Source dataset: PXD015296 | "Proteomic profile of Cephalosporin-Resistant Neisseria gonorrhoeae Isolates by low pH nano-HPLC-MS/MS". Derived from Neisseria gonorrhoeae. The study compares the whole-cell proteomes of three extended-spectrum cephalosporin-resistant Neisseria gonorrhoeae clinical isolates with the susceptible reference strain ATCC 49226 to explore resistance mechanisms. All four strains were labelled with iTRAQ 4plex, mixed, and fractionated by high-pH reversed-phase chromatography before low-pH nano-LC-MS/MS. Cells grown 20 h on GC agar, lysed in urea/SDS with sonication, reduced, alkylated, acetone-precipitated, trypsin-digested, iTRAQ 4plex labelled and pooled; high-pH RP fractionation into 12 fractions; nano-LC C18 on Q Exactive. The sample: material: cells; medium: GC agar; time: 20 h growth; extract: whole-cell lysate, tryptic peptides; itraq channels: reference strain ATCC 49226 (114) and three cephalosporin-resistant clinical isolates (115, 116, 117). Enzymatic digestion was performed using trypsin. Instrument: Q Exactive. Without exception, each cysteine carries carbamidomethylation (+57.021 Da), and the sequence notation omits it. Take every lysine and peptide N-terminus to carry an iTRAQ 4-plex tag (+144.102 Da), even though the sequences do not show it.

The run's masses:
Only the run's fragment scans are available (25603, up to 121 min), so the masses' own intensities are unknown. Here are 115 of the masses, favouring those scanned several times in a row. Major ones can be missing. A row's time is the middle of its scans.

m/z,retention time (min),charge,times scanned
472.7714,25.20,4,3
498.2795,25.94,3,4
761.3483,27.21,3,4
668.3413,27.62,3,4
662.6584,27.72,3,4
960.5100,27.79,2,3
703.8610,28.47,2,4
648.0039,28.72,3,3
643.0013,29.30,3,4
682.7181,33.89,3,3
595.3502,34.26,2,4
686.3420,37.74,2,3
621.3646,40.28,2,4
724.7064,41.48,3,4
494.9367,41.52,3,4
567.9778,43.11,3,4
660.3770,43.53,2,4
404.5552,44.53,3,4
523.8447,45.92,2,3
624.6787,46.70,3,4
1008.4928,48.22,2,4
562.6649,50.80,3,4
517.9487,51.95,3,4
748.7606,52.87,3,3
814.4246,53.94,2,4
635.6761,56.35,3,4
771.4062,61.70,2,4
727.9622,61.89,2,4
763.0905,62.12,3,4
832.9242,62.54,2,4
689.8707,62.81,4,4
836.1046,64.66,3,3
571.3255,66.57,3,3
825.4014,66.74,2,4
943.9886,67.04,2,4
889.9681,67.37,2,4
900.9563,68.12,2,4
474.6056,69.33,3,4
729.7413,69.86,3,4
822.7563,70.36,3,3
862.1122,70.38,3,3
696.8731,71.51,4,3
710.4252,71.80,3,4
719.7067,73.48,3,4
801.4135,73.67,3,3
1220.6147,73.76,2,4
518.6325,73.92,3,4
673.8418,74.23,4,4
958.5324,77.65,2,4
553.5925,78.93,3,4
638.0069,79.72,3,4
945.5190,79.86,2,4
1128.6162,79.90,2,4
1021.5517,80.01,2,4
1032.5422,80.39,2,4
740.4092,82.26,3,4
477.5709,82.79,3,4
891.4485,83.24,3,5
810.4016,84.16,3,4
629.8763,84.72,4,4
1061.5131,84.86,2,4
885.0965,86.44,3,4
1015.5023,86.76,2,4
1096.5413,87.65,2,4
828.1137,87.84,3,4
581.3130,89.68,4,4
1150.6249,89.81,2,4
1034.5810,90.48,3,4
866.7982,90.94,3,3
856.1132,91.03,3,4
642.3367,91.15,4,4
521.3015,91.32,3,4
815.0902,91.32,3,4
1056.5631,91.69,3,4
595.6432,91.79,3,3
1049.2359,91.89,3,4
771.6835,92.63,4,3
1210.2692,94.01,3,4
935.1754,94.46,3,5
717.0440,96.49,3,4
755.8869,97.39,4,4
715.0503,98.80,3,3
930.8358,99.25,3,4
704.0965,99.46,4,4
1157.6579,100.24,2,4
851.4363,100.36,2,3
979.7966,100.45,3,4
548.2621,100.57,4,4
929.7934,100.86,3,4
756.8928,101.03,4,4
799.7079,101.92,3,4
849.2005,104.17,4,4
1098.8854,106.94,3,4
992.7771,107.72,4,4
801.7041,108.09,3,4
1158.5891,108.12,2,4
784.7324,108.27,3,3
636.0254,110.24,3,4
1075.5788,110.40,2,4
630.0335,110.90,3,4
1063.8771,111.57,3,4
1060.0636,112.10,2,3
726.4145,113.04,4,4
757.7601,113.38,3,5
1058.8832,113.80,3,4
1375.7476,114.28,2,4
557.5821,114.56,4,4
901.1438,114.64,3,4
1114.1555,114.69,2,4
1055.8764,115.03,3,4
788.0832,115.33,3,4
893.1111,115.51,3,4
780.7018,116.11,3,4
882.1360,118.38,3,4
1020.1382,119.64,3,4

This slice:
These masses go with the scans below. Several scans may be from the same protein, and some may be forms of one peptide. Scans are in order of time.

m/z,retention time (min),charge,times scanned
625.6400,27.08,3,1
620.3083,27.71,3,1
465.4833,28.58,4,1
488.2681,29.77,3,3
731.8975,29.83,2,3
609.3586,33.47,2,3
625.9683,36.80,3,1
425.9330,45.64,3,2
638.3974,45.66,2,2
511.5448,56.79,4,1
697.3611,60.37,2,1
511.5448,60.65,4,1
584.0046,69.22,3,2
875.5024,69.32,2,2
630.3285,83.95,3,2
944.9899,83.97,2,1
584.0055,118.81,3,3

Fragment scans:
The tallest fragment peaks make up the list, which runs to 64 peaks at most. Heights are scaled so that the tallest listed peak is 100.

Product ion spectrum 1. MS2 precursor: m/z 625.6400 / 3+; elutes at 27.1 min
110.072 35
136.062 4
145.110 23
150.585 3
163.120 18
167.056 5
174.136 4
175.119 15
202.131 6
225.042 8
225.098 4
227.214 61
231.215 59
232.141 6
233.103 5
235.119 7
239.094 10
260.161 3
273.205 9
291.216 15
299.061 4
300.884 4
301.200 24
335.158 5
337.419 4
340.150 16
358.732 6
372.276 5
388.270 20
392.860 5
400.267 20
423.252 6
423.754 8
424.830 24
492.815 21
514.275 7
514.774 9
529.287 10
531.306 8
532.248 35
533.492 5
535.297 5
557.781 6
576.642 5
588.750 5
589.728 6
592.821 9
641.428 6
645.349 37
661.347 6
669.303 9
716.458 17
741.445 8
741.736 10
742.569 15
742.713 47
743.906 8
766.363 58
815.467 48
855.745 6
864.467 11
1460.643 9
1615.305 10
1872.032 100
Likeliest peptide: GVVM(+15.99)NPVDHPHGGGEGR
How sure: 75%
Other candidates: GVVMNPVDH(+15.99)PHGGGEGR, probability 15%; GVVMNP(+15.99)VDHPHGGGEGR, probability 5%
The fragments leave the site open.
Protein: Large ribosomal subunit protein uL2 (rplB, Q5F5T0)
Annotation (first sequence): 766.36 is y8, 110.07 is imm H, 532.25 is y6, 301.20 is b2, 145.11 is cleaved tag, 400.27 is b3, 175.12 is y1, 273.21 is a2, 669.30 is y7, 661.35 is b5, 232.14 is y2, 202.13 is b1, 335.16 is y7 2+, 372.28 is a3, 174.14 is a1

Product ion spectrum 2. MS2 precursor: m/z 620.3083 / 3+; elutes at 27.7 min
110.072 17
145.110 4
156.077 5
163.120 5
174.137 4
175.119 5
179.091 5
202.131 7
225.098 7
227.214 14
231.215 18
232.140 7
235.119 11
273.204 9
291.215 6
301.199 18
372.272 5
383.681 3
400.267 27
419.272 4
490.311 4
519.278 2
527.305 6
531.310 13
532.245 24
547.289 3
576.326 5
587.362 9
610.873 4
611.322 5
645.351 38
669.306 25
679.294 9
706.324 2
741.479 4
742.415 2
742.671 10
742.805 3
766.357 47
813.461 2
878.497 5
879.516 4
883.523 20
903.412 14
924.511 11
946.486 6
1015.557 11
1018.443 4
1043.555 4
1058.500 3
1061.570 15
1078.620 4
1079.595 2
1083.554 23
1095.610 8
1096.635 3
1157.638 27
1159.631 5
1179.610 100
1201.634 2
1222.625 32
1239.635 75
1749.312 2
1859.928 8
Likeliest peptide: GVVMNPVDHPHGGGEGR
How sure: 99%
Protein: Large ribosomal subunit protein uL2 (rplB, Q5F5T0)
Annotation: 766.36 is y8, 645.35 is b5, 400.27 is b3, 669.31 is y7, 532.25 is y6, 301.20 is b2, 110.07 is imm H, 903.41 is y9, 531.31 is b4, 273.20 is a2, 232.14 is y2, 202.13 is b1, 372.27 is a3, 175.12 is y1, 145.11 is cleaved tag, 174.14 is a1, 1018.44 is y10, 383.68 is y8 2+

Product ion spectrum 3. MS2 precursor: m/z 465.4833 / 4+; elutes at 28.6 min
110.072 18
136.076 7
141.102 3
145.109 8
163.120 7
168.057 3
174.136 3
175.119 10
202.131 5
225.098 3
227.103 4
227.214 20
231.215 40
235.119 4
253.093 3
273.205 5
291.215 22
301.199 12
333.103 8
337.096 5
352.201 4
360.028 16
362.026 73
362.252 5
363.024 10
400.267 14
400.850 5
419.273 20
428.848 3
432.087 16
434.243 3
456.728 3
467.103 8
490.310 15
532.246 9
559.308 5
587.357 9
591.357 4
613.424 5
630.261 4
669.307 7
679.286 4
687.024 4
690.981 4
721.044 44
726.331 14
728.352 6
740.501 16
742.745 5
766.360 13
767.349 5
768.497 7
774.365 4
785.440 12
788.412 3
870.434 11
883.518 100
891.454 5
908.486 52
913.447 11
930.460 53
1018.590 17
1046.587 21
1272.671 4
The same neutral mass as scan 2, in a different charge state. Shared peaks include that scan's b1, b2, b3, y1, y6, y7 and y8.
Likeliest peptide: GVVMNPVDHPHGGGEGR
How sure: 90%
Protein: Large ribosomal subunit protein uL2 (rplB, Q5F5T0)
Annotation: 110.07 is imm H, 400.27 is b3, 766.36 is y8, 301.20 is b2, 175.12 is y1, 532.25 is y6, 145.11 is cleaved tag, 669.31 is y7, 202.13 is b1, 273.21 is a2, 174.14 is a1

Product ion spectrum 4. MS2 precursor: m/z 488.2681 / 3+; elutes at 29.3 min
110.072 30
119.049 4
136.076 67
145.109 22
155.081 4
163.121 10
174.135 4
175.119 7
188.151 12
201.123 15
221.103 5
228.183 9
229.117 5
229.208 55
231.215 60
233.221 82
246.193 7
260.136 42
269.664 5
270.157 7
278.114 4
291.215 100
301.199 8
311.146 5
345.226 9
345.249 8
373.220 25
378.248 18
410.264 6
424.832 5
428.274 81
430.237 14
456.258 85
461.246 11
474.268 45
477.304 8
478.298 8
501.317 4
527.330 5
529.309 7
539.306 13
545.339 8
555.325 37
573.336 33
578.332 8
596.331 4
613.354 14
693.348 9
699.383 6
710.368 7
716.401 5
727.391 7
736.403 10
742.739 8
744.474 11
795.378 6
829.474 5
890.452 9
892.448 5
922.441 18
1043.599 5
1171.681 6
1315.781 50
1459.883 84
Likeliest peptide: DITVYNGQHK
How sure: 99%
Protein: Major ferric iron-binding protein (fbp, P17259)
Annotation: 291.22 is y1, 456.26 is b3-H2O, 428.27 is y2, 136.08 is imm Y, 474.27 is b3, 260.14 is b1, 555.33 is b4-H2O, 573.34 is b4, 110.07 is imm H, 373.22 is b2, 145.11 is cleaved tag, 201.12 is TV internal, 613.35 is y4, 539.31 is y3-NH3, 736.40 is b5, 345.23 is a2, 890.45 is y6, 545.34 is a4, 727.39 is y5, 270.16 is y3-NH3 2+, 710.37 is y5-NH3, 410.26 is y2-H2O, 596.33 is y4-NH3, 278.11 is YN internal

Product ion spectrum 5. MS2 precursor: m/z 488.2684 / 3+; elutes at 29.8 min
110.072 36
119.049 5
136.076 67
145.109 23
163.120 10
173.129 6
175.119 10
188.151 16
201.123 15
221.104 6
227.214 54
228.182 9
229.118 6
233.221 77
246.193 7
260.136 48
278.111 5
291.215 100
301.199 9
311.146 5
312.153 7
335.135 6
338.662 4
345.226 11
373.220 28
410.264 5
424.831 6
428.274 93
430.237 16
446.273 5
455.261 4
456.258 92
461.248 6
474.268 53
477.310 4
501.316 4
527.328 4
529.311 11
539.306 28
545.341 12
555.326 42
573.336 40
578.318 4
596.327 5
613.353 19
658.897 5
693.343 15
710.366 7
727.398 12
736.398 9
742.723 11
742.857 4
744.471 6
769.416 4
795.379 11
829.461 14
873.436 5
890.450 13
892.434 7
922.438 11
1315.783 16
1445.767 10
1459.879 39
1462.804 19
Same precursor as scan 4. Recurring here: scan 4's b2, b3, b4, b5, y1, y2, y4 and y5.
Likeliest peptide: DITVYNGQHK
How sure: 99%
Protein: Major ferric iron-binding protein (fbp, P17259)
Annotation: 291.22 is y1, 428.27 is y2, 456.26 is b3-H2O, 136.08 is imm Y, 474.27 is b3, 260.14 is b1, 555.33 is b4-H2O, 573.34 is b4, 110.07 is imm H, 373.22 is b2, 539.31 is y3-NH3, 145.11 is cleaved tag, 613.35 is y4, 201.12 is TV internal, 727.40 is y5, 545.34 is a4, 345.23 is a2, 736.40 is b5, 710.37 is y5-NH3, 335.14 is YNG internal, 173.13 is TV-CO internal, 410.26 is y2-H2O, 873.44 is y6-NH3, 596.33 is y4-NH3, 446.27 is a3

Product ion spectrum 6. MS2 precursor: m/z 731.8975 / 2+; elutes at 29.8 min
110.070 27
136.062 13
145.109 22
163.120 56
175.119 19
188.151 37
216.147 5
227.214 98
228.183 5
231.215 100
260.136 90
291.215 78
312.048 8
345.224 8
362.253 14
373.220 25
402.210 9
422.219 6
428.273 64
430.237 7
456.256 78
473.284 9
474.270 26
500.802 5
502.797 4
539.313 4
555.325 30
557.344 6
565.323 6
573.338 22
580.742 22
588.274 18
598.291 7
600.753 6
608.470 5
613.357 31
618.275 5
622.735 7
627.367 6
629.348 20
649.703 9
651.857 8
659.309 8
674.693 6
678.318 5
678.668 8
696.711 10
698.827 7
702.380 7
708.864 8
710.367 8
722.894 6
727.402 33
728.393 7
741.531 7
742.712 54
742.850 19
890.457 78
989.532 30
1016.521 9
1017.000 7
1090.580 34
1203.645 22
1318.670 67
The same neutral mass as scan 4, at another charge. Shared peaks include that scan's b2, b3, b4, y1, y2, y4, y5 and y6.
Likeliest peptide: DITVYNGQHK
How sure: 99%
Protein: Major ferric iron-binding protein (fbp, P17259)
Annotation: 260.14 is b1, 456.26 is b3-H2O, 291.22 is y1, 890.46 is y6, 428.27 is y2, 1090.58 is y8, 727.40 is y5, 613.36 is y4, 555.33 is b4-H2O, 989.53 is y7, 110.07 is imm H, 474.27 is b3, 373.22 is b2, 145.11 is cleaved tag, 573.34 is b4, 1203.65 is y9, 345.22 is a2, 710.37 is y5-NH3, 722.89 is precursor-H2O 2+, 539.31 is y3-NH3

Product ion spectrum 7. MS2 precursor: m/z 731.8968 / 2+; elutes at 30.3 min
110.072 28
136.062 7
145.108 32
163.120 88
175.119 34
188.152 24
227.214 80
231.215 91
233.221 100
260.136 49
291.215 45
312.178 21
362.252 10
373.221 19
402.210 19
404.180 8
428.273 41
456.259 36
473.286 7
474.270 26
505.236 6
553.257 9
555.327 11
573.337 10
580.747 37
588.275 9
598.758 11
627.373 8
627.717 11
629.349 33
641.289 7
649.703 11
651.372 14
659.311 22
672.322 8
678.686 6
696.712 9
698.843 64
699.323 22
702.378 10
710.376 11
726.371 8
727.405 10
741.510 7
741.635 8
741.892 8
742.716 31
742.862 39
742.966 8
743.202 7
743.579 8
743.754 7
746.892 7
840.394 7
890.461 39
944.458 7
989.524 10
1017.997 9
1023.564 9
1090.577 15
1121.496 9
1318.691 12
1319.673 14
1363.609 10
Same precursor as scan 6. The peaks in common include scan 6's b2, b3, b4, y1, y2, y6, y7 and y8.
Likeliest peptide: DITVYNGQHK
How sure: 99%
Protein: Major ferric iron-binding protein (fbp, P17259)
Annotation: 260.14 is b1, 291.22 is y1, 428.27 is y2, 890.46 is y6, 456.26 is b3-H2O, 145.11 is cleaved tag, 110.07 is imm H, 474.27 is b3, 373.22 is b2, 1090.58 is y8, 555.33 is b4-H2O, 710.38 is y5-NH3, 573.34 is b4, 989.52 is y7

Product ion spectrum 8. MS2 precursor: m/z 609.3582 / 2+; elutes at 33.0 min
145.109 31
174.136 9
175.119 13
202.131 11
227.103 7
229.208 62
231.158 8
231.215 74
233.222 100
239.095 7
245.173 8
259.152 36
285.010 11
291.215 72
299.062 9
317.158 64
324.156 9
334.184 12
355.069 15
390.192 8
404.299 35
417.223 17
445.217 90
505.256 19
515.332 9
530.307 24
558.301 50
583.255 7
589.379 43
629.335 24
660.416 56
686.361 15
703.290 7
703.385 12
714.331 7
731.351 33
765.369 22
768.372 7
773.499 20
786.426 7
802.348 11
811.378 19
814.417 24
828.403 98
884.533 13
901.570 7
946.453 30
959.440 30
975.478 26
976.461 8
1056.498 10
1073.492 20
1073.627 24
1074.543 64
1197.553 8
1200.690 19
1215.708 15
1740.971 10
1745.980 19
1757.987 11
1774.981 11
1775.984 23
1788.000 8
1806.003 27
Likeliest peptide: GDQLAGQIK
How sure: 99%
Protein: Major ferric iron-binding protein (fbp, P17259)
Annotation: 445.22 is b3, 291.22 is y1, 317.16 is b2, 660.42 is y5, 558.30 is b4, 589.38 is y4, 404.30 is y2, 145.11 is cleaved tag, 629.34 is b5, 814.42 is b7, 530.31 is a4, 773.50 is y6, 417.22 is a3, 686.36 is b6, 884.53 is y7-NH3, 202.13 is b1, 174.14 is a1, 515.33 is y3-NH3, 786.43 is a7
Probable co-eluting peptide: NMPPEMQAR, 2+, precursor 609.30. Ions: 175.12 is y1, 390.19 is b2, 505.26 is y4, 731.35 is y6, 828.40 is y7, 959.44 is y8

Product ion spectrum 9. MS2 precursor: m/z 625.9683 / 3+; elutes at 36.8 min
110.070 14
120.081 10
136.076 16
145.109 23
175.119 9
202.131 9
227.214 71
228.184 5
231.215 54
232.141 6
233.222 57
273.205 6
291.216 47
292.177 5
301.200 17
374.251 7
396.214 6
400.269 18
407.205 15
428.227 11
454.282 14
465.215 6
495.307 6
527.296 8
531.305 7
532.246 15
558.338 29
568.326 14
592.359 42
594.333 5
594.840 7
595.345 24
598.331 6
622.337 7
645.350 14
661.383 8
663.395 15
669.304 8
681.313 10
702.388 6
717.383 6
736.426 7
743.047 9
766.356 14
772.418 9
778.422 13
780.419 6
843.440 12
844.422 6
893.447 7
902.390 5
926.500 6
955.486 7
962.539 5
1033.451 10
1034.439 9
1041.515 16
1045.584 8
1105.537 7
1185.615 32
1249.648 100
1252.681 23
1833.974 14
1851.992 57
Likeliest peptide: GVVMNPVDH(+15.99)PHGGGEGR with an M+1 precursor
How sure: 65%
Other candidates: something else, probability 35%
Protein: Large ribosomal subunit protein uL2 (rplB, Q5F5T0), if the peptide is right
Annotation: 145.11 is cleaved tag, 400.27 is b3, 301.20 is b2, 532.25 is y6, 110.07 is imm H, 645.35 is b5, 766.36 is y8, 202.13 is b1, 1034.44 is y10, 175.12 is y1, 669.30 is y7, 531.31 is b4, 273.21 is a2, 232.14 is y2, 902.39 is y9-NH3

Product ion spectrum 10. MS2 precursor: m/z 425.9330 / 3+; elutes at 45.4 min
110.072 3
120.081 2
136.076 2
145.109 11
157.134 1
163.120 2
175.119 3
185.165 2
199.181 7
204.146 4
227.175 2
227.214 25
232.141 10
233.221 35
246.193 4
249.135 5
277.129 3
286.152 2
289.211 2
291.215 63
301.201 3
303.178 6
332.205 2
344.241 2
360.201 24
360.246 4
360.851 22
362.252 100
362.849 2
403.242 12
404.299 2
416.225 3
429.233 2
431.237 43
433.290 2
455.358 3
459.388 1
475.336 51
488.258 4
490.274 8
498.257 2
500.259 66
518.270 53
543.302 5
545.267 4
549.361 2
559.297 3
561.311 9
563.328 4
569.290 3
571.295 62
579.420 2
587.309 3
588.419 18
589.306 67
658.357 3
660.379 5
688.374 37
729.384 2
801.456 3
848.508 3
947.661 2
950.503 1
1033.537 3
Likeliest peptide: SAGASAVLLAK
How sure: 99%
Protein: Large ribosomal subunit protein uL2 (rplB, Q5F5T0)
Annotation: 362.25 is y2, 589.31 is b6, 500.26 is b5-H2O, 291.22 is y1, 571.30 is b6-H2O, 518.27 is b5, 475.34 is y3, 431.24 is b4, 688.37 is b7, 360.20 is b3, 588.42 is y4, 403.24 is a4, 145.11 is cleaved tag, 232.14 is b1, 561.31 is a6, 490.27 is a5, 199.18 is LL-CO internal, 303.18 is b2, 660.38 is a7, 204.15 is a1, 801.46 is b8, 227.18 is LL internal, 332.21 is a3, 344.24 is y2-H2O

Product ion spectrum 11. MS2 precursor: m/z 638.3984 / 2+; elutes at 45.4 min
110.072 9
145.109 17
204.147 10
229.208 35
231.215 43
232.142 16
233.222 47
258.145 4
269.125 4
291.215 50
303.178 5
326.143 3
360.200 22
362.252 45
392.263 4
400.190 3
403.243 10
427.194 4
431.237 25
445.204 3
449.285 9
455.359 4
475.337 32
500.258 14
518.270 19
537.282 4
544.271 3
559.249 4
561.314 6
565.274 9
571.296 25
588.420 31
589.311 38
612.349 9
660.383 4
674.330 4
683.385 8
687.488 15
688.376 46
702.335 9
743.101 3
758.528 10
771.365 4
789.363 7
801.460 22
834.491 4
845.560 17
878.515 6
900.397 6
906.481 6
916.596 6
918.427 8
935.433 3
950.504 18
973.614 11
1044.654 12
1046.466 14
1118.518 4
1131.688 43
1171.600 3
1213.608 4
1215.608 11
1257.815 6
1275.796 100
The same neutral mass as scan 10, in a different charge state and at about the same time. Shared peaks include that scan's b5, b6, b7, b8, y1, y2, y3 and y4.
Likeliest peptide: SAGASAVLLAK
How sure: 99%
Protein: Large ribosomal subunit protein uL2 (rplB, Q5F5T0)
Annotation: 1275.80 is precursor, 291.22 is y1, 688.38 is b7, 362.25 is y2, 589.31 is b6, 475.34 is y3, 588.42 is y4, 571.30 is b6-H2O, 431.24 is b4, 360.20 is b3, 801.46 is b8, 518.27 is b5, 845.56 is y7, 145.11 is cleaved tag, 232.14 is b1, 687.49 is y5, 500.26 is b5-H2O, 1044.65 is y10, 973.61 is y9, 204.15 is a1, 403.24 is a4, 758.53 is y6, 916.60 is y8, 561.31 is a6, 303.18 is b2, 660.38 is a7, 258.15 is SAV internal

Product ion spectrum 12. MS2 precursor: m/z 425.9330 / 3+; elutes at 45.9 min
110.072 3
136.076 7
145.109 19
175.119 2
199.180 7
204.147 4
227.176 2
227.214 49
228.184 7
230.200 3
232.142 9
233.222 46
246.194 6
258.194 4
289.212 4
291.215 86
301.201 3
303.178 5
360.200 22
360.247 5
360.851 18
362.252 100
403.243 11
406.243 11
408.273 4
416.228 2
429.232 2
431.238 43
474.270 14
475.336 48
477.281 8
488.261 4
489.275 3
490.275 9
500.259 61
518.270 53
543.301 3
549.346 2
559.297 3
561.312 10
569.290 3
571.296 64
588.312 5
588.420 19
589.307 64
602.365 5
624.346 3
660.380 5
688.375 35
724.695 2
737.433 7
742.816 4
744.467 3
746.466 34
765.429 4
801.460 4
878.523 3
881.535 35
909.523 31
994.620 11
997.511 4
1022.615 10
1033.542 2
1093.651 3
The same precursor as scan 10. Recurring here: scan 10's b5, b6, b7, b8, y1, y2, y3 and y4.
Likeliest peptide: SAGASAVLLAK
How sure: 99%
Protein: Large ribosomal subunit protein uL2 (rplB, Q5F5T0)
Annotation: 362.25 is y2, 291.22 is y1, 589.31 is b6, 571.30 is b6-H2O, 500.26 is b5-H2O, 518.27 is b5, 475.34 is y3, 431.24 is b4, 688.38 is b7, 360.20 is b3, 588.42 is y4, 145.11 is cleaved tag, 403.24 is a4, 561.31 is a6, 490.28 is a5, 232.14 is b1, 199.18 is LL-CO internal, 303.18 is b2, 660.38 is a7, 801.46 is b8, 204.15 is a1, 227.18 is LL internal

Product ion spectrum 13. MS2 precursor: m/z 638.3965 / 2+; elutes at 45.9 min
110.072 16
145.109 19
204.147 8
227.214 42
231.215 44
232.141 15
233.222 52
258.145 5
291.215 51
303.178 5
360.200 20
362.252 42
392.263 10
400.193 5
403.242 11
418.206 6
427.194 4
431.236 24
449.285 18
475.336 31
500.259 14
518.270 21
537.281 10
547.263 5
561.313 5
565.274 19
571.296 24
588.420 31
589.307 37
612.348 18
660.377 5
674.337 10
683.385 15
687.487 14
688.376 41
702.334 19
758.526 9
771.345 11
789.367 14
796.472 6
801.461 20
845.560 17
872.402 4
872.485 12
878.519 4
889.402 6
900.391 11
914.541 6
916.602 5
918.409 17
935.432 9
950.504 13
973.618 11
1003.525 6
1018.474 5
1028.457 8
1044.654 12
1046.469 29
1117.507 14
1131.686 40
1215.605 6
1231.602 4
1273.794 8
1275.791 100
Same neutral mass as scan 10, in a different charge state. Recurring here: scan 10's b5, b6, b7, b8, y1, y2, y3 and y4.
Likeliest peptide: SAGASAVLLAK
How sure: 99%
Protein: Large ribosomal subunit protein uL2 (rplB, Q5F5T0)
Annotation: 1275.79 is precursor, 291.22 is y1, 362.25 is y2, 688.38 is b7, 589.31 is b6, 475.34 is y3, 588.42 is y4, 571.30 is b6-H2O, 431.24 is b4, 518.27 is b5, 360.20 is b3, 801.46 is b8, 145.11 is cleaved tag, 845.56 is y7, 232.14 is b1, 500.26 is b5-H2O, 687.49 is y5, 1044.65 is y10, 973.62 is y9, 403.24 is a4, 758.53 is y6, 204.15 is a1, 914.54 is b9, 660.38 is a7, 303.18 is b2, 561.31 is a6, 916.60 is y8, 258.15 is SAV internal

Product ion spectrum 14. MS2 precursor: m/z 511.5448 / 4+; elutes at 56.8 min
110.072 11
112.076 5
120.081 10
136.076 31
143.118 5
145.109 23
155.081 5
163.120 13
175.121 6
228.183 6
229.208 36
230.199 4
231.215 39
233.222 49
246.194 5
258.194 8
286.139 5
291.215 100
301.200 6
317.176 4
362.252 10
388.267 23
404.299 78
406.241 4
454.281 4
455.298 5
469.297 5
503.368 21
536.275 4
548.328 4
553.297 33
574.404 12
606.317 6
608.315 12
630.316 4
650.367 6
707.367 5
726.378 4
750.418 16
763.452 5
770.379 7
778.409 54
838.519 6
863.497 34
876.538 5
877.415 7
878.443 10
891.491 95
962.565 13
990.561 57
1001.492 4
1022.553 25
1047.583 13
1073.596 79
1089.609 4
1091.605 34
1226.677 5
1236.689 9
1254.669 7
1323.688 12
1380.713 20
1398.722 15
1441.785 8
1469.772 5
Likeliest peptide: HRDPGALVTYSGAAVLK
How sure: 99%
Protein: a variant or close relative of Major ferric iron-binding protein (fbp, P17259)
Annotation: 291.22 is y1, 891.49 is b7, 1073.60 is b9-H2O, 404.30 is y2, 990.56 is b8, 778.41 is b6, 1091.61 is b9, 863.50 is a7, 553.30 is b3, 136.08 is imm Y, 145.11 is cleaved tag, 503.37 is y3, 1380.71 is b12-H2O, 750.42 is a6, 1398.72 is b12, 962.57 is a8, 574.40 is y4, 1323.69 is b11-H2O, 110.07 is imm H, 1254.67 is b10, 707.37 is b5, 1469.77 is b13, 1226.68 is a10, 155.08 is PG internal, 726.38 is b13-H2O 2+, 536.28 is b3-NH3

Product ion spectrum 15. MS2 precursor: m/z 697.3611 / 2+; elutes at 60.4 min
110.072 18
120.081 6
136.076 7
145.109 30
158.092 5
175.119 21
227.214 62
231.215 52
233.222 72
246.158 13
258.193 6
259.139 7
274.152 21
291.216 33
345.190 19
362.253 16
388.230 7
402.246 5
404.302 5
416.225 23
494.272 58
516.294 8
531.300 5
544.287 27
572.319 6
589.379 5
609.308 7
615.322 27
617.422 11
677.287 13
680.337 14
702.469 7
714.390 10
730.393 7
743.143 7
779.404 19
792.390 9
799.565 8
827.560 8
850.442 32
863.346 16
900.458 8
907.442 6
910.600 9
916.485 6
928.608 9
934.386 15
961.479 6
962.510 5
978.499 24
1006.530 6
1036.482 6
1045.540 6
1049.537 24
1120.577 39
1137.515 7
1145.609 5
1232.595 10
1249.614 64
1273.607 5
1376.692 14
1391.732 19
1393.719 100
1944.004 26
Likeliest peptide: EAAQAVADAFTR
How sure: 99%
Protein: Major ferric iron-binding protein (fbp, P17259)
Annotation: 1393.72 is precursor, 494.27 is y4, 1120.58 is y11, 850.44 is y8, 145.11 is cleaved tag, 615.32 is b5, 544.29 is b4, 978.50 is y9, 1049.54 is y10, 416.23 is b3, 175.12 is y1, 274.15 is b1, 345.19 is b2, 779.40 is y7, 680.34 is y6, 246.16 is a1, 714.39 is b6, 900.46 is b8, 516.29 is a4, 388.23 is a3, 259.14 is y2-NH3, 120.08 is imm F, 961.48 is y9-NH3, 158.09 is y1-NH3
Probable co-eluting peptide: SLKPLTIESVNENVVR, 3+, precursor 696.07. Ions: 617.42 is b3, 827.56 is b5, 916.49 is y8, 928.61 is b6

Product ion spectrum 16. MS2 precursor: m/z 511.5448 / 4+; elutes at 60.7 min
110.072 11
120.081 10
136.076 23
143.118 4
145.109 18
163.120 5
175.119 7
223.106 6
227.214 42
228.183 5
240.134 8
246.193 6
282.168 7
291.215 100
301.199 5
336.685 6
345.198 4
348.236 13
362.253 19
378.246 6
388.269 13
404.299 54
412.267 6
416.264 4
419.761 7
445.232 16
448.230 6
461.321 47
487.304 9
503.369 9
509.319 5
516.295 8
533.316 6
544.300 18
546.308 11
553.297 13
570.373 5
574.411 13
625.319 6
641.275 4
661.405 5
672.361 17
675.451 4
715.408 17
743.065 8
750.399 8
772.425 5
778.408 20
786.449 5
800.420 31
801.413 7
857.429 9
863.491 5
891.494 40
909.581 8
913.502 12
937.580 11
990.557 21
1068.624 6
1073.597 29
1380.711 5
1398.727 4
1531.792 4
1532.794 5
Same precursor as scan 14, but 4 min later. Recurring here: scan 14's b6, b7, b8, b12, y1, y2, y3 and y4.
Likeliest peptide: HRDPGALVTYSGAAVLK
How sure: 99%
Protein: a variant or close relative of Major ferric iron-binding protein (fbp, P17259)
Annotation: 291.22 is y1, 404.30 is y2, 891.49 is b7, 1073.60 is b9-H2O, 136.08 is imm Y, 990.56 is b8, 778.41 is b6, 145.11 is cleaved tag, 553.30 is b3, 574.41 is y4, 546.31 is b9 2+, 110.07 is imm H, 503.37 is y3, 282.17 is b1, 1380.71 is b12-H2O, 1398.73 is b12
Probable co-eluting peptide: TAVALDAIVNQK, 3+, precursor 510.98. Ions: 416.26 is b3, 487.30 is b4, 533.32 is y3, 715.41 is b6, 786.45 is b7

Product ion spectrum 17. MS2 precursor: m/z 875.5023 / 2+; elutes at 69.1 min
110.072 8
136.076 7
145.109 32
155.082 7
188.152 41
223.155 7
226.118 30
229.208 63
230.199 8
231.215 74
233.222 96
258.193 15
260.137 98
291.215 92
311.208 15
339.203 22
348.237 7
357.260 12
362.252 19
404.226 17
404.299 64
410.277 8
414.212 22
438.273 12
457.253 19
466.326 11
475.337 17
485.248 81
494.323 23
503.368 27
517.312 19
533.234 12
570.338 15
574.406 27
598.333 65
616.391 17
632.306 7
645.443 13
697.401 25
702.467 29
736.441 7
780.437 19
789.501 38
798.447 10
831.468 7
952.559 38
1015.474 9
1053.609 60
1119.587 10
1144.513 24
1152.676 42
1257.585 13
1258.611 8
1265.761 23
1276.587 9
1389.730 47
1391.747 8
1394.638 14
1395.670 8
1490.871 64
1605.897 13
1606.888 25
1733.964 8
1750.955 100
Relative to scan 14, this peptide measures about 293.16 Da lighter. Recurring here: scan 14's y1, y2, y3 and y4. Shifted by that mass: that scan's b3 to 260.14 (b1 here), b5 to 414.21 (b3 here), b6 to 485.25 (b4 here), b7 to 598.33 (b5 here), b8 to 697.40 (b6 here).
Likeliest peptide: DPGALVTYSGAAVLK
How sure: 99%
Protein: a variant or close relative of Major ferric iron-binding protein (fbp, P17259)
Annotation: 260.14 is b1, 291.22 is y1, 485.25 is b4, 598.33 is b5, 404.30 is y2, 1490.87 is y14, 1053.61 is y9, 1152.68 is y10, 952.56 is y8, 789.50 is y7, 145.11 is cleaved tag, 226.12 is PGA internal, 702.47 is y6, 503.37 is y3, 574.41 is y4, 697.40 is b6, 1265.76 is y11, 339.20 is PGAL internal, 414.21 is b3, 780.44 is b7-H2O, 457.25 is a4, 570.34 is a5, 645.44 is y5, 438.27 is PGALV internal, 798.45 is b7, 136.08 is imm Y, 155.08 is PG internal

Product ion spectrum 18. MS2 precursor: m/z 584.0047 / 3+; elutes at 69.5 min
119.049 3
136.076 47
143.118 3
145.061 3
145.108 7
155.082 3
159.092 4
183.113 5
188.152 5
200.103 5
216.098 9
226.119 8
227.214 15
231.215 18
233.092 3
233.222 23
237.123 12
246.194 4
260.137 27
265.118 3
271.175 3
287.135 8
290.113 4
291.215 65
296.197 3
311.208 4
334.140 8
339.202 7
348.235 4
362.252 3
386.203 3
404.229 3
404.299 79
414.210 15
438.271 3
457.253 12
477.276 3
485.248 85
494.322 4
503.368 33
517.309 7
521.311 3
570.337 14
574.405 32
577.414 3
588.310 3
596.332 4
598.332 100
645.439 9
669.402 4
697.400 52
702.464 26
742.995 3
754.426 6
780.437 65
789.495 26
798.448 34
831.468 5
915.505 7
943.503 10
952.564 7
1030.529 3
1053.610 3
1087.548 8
The same neutral mass as scan 17, at another charge and at about the same time. The peaks in common include that scan's y2, y3, y4, y5, y6, y7, y8 and y9.
Likeliest peptide: DPGALVTYSGAAVLK
How sure: 99%
Protein: a variant or close relative of Major ferric iron-binding protein (fbp, P17259)
Annotation: 598.33 is b5, 485.25 is b4, 404.30 is y2, 291.22 is y1, 780.44 is b7-H2O, 697.40 is b6, 136.08 is imm Y, 798.45 is b7, 503.37 is y3, 574.41 is y4, 260.14 is b1, 702.46 is y6, 789.50 is y7, 414.21 is b3, 570.34 is a5, 457.25 is a4, 237.12 is TY-CO internal, 943.50 is b8-H2O, 216.10 is SGA internal, 645.44 is y5, 226.12 is PGA internal, 1087.55 is b10-H2O, 287.14 is SGAA internal, 339.20 is PGAL internal, 145.11 is cleaved tag, 952.56 is y8, 200.10 is GAA internal, 669.40 is a6, 1053.61 is y9, 145.06 is SG internal, 155.08 is PG internal, 265.12 is TY internal, 1030.53 is b9-H2O, 438.27 is PGALV internal

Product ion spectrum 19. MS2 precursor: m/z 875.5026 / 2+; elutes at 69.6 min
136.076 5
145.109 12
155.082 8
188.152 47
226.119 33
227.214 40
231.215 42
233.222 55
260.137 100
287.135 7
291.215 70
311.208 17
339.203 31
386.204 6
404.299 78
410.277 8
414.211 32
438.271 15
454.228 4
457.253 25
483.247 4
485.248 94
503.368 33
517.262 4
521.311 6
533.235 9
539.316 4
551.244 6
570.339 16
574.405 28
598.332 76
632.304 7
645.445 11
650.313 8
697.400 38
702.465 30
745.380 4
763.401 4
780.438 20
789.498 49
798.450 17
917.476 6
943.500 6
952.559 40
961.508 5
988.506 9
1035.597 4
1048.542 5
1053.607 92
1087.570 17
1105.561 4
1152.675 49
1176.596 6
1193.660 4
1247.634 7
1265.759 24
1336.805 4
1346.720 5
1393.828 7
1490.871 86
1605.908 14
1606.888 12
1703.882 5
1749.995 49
Same precursor as scan 17. The peaks in common include scan 17's y5, y6, y7, y8, y9, y10, y11 and y14.
Likeliest peptide: DPGALVTYSGAAVLK
How sure: 99%
Protein: a variant or close relative of Major ferric iron-binding protein (fbp, P17259)
Annotation: 260.14 is b1, 485.25 is b4, 1053.61 is y9, 1490.87 is y14, 404.30 is y2, 598.33 is b5, 291.22 is y1, 789.50 is y7, 1750.00 is precursor, 1152.68 is y10, 952.56 is y8, 697.40 is b6, 503.37 is y3, 226.12 is PGA internal, 414.21 is b3, 339.20 is PGAL internal, 702.47 is y6, 574.41 is y4, 457.25 is a4, 1265.76 is y11, 780.44 is b7-H2O, 798.45 is b7, 570.34 is a5, 438.27 is PGALV internal, 145.11 is cleaved tag, 645.45 is y5, 155.08 is PG internal, 1247.63 is b12, 1393.83 is y13, 287.14 is SGAA internal, 943.50 is b8-H2O, 1176.60 is b11, 136.08 is imm Y, 1346.72 is b13, 1048.54 is b9, 961.51 is b8, 1035.60 is y9-H2O, 539.32 is PGALVT internal, 1336.81 is y12, 1105.56 is b10

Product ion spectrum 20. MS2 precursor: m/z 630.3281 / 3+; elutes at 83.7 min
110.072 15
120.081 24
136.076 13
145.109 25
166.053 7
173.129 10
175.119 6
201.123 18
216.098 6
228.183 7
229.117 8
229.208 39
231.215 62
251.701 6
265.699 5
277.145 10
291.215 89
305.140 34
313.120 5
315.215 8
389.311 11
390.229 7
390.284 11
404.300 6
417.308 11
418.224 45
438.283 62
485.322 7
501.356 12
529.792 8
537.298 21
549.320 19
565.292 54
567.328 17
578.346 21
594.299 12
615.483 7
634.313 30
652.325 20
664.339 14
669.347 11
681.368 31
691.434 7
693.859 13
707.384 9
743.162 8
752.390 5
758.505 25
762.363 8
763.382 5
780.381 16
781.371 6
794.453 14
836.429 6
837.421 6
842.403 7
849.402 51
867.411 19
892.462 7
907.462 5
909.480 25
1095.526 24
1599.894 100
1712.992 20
Likeliest peptide: CLFSQSIDLNEFK
How sure: 99%
Protein: Uncharacterized protein (ESCNG_90056, A0AB74EUM7)
Annotation: 291.22 is y1, 438.28 is y2, 565.29 is b3, 849.40 is b6-H2O, 418.22 is b2, 305.14 is b1, 681.37 is y4, 634.31 is b4-H2O, 145.11 is cleaved tag, 909.48 is y6, 120.08 is imm F, 1095.53 is b8, 537.30 is a3, 652.33 is b4, 549.32 is y3-H2O, 867.41 is b6, 201.12 is SI internal, 567.33 is y3, 780.38 is b5, 664.34 is y4-NH3, 794.45 is y5, 173.13 is SI-CO internal, 277.15 is a1, 229.12 is ID internal, 390.23 is a2, 892.46 is y6-NH3, 216.10 is SQ internal, 752.39 is a5

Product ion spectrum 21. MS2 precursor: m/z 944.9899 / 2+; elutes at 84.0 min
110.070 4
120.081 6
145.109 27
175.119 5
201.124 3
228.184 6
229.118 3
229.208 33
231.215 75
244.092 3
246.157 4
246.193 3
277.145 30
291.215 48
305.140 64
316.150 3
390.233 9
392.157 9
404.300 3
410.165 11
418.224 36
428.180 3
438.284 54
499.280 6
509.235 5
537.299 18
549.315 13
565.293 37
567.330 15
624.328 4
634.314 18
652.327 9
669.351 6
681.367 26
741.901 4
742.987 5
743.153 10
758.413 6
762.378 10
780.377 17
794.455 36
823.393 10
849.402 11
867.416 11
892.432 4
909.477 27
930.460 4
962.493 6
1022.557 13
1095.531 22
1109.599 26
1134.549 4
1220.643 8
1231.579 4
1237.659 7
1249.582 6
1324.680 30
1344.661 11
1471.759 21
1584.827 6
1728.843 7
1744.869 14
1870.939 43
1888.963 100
The same neutral mass as scan 20, in a different charge state and at about the same time. Shared peaks include scan 20's b6, b8, y1, y2, y3, y4, y5 and y6.
Likeliest peptide: CLFSQSIDLNEFK
How sure: 99%
Protein: Uncharacterized protein (ESCNG_90056, A0AB74EUM7)
Annotation: 1888.96 is precursor, 305.14 is b1, 438.28 is y2, 291.22 is y1, 565.29 is b3, 418.22 is b2, 794.46 is y5, 1324.68 is y10, 277.15 is a1, 145.11 is cleaved tag, 909.48 is y6, 1109.60 is y8, 681.37 is y4, 1095.53 is b8, 1471.76 is y11, 537.30 is a3, 634.31 is b4-H2O, 780.38 is b5, 567.33 is y3, 549.32 is y3-H2O, 1022.56 is y7, 849.40 is b6-H2O, 867.42 is b6, 762.38 is b5-H2O, 652.33 is b4, 390.23 is a2, 1220.64 is y9-NH3, 1237.66 is y9, 120.08 is imm F, 962.49 is b7-H2O, 1584.83 is y12, 624.33 is a4, 201.12 is SI internal, 244.09 is NE internal, 316.15 is SID internal, 229.12 is ID internal

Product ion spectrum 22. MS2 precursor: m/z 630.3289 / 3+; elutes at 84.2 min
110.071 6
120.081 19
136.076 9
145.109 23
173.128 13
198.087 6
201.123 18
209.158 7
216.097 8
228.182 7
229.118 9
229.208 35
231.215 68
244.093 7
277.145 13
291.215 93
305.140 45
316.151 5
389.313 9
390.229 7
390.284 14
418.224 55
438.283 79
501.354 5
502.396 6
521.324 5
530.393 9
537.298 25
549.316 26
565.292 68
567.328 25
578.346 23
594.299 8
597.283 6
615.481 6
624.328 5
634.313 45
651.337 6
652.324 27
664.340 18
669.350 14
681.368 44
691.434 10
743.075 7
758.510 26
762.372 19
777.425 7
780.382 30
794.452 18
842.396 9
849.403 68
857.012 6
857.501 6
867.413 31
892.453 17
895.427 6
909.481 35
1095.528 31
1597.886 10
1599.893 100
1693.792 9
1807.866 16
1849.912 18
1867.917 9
The same neutral mass as scan 21, in a different charge state and at about the same time. Recurring here: scan 21's b6, b8, y1, y2, y3, y4, y5 and y6.
Likeliest peptide: CLFSQSIDLNEFK
How sure: 99%
Protein: Uncharacterized protein (ESCNG_90056, A0AB74EUM7)
Annotation: 291.22 is y1, 438.28 is y2, 565.29 is b3, 849.40 is b6-H2O, 418.22 is b2, 305.14 is b1, 634.31 is b4-H2O, 681.37 is y4, 909.48 is y6, 1095.53 is b8, 867.41 is b6, 780.38 is b5, 652.32 is b4, 549.32 is y3-H2O, 567.33 is y3, 537.30 is a3, 145.11 is cleaved tag, 762.37 is b5-H2O, 120.08 is imm F, 201.12 is SI internal, 794.45 is y5, 664.34 is y4-NH3, 892.45 is y6-NH3, 173.13 is SI-CO internal, 277.15 is a1, 229.12 is ID internal, 216.10 is SQ internal, 777.43 is y5-NH3, 390.23 is a2, 244.09 is NE internal, 198.09 is SQ-H2O internal, 316.15 is SID internal, 624.33 is precursor-H2O 3+

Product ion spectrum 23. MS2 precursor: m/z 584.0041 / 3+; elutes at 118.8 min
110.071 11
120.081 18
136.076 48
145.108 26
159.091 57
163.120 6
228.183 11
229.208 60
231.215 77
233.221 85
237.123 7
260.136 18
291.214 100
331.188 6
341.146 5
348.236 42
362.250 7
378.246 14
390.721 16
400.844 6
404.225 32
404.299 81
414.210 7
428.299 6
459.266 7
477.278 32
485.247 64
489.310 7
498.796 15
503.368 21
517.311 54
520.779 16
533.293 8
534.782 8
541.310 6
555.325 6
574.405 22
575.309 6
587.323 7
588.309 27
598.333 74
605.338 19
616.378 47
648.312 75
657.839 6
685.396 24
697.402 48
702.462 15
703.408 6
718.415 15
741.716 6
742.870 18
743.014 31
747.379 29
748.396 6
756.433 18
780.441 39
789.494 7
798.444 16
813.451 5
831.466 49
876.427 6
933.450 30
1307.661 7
The same neutral mass as scan 19, at another charge, but 49 min later. The peaks in common include scan 19's b6, b7, y1, y2, y3, y4, y6 and y7.
Likeliest peptide: DPGALVTYSGAAVLK
How sure: 99%
Protein: a variant or close relative of Major ferric iron-binding protein (fbp, P17259)
Annotation: 291.21 is y1, 404.30 is y2, 598.33 is b5, 485.25 is b4, 136.08 is imm Y, 697.40 is b6, 780.44 is b7-H2O, 145.11 is cleaved tag, 574.41 is y4, 503.37 is y3, 260.14 is b1, 798.44 is b7, 702.46 is y6, 414.21 is b3, 789.49 is y7

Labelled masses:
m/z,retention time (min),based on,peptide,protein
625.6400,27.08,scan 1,GVVM(+15.99)NPVDHPHGGGEGR (site uncertain),rplB
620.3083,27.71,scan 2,GVVMNPVDHPHGGGEGR,rplB
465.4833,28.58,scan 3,GVVMNPVDHPHGGGEGR,rplB
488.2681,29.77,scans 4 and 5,DITVYNGQHK,fbp
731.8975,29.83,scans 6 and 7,DITVYNGQHK,fbp
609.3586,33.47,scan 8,GDQLAGQIK,fbp
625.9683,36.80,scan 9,GVVMNPVDH(+15.99)PHGGGEGR with an M+1 precursor (uncertain),"rplB, if the peptide is right"
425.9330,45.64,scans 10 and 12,SAGASAVLLAK,rplB
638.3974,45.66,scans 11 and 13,SAGASAVLLAK,rplB
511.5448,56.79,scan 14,HRDPGALVTYSGAAVLK,a variant or close relative of fbp
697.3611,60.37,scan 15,EAAQAVADAFTR,fbp
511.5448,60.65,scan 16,HRDPGALVTYSGAAVLK,a variant or close relative of fbp
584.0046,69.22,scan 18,DPGALVTYSGAAVLK,a variant or close relative of fbp
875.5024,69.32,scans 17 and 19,DPGALVTYSGAAVLK,a variant or close relative of fbp
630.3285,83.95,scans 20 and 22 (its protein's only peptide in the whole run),CLFSQSIDLNEFK,Uncharacterized protein (A0AB74EUM7) (rests on one peptide)
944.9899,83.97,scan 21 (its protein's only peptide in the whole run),CLFSQSIDLNEFK,Uncharacterized protein (A0AB74EUM7) (rests on one peptide)
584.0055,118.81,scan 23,DPGALVTYSGAAVLK,a variant or close relative of fbp

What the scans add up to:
- Scans 1, 2, 3, 10, 11, 12 and 13: 2 peptides of Large ribosomal subunit protein uL2 (rplB, Q5F5T0). These scans cover residues 157-167 and 222-238 of its 277 residues. Scan 9 may belong here too.
- Scans 4, 5, 6, 7, 8, 14, 15, 16, 17, 18, 19 and 23: 5 peptides of Major ferric iron-binding protein (fbp, P17259) or of its close relatives.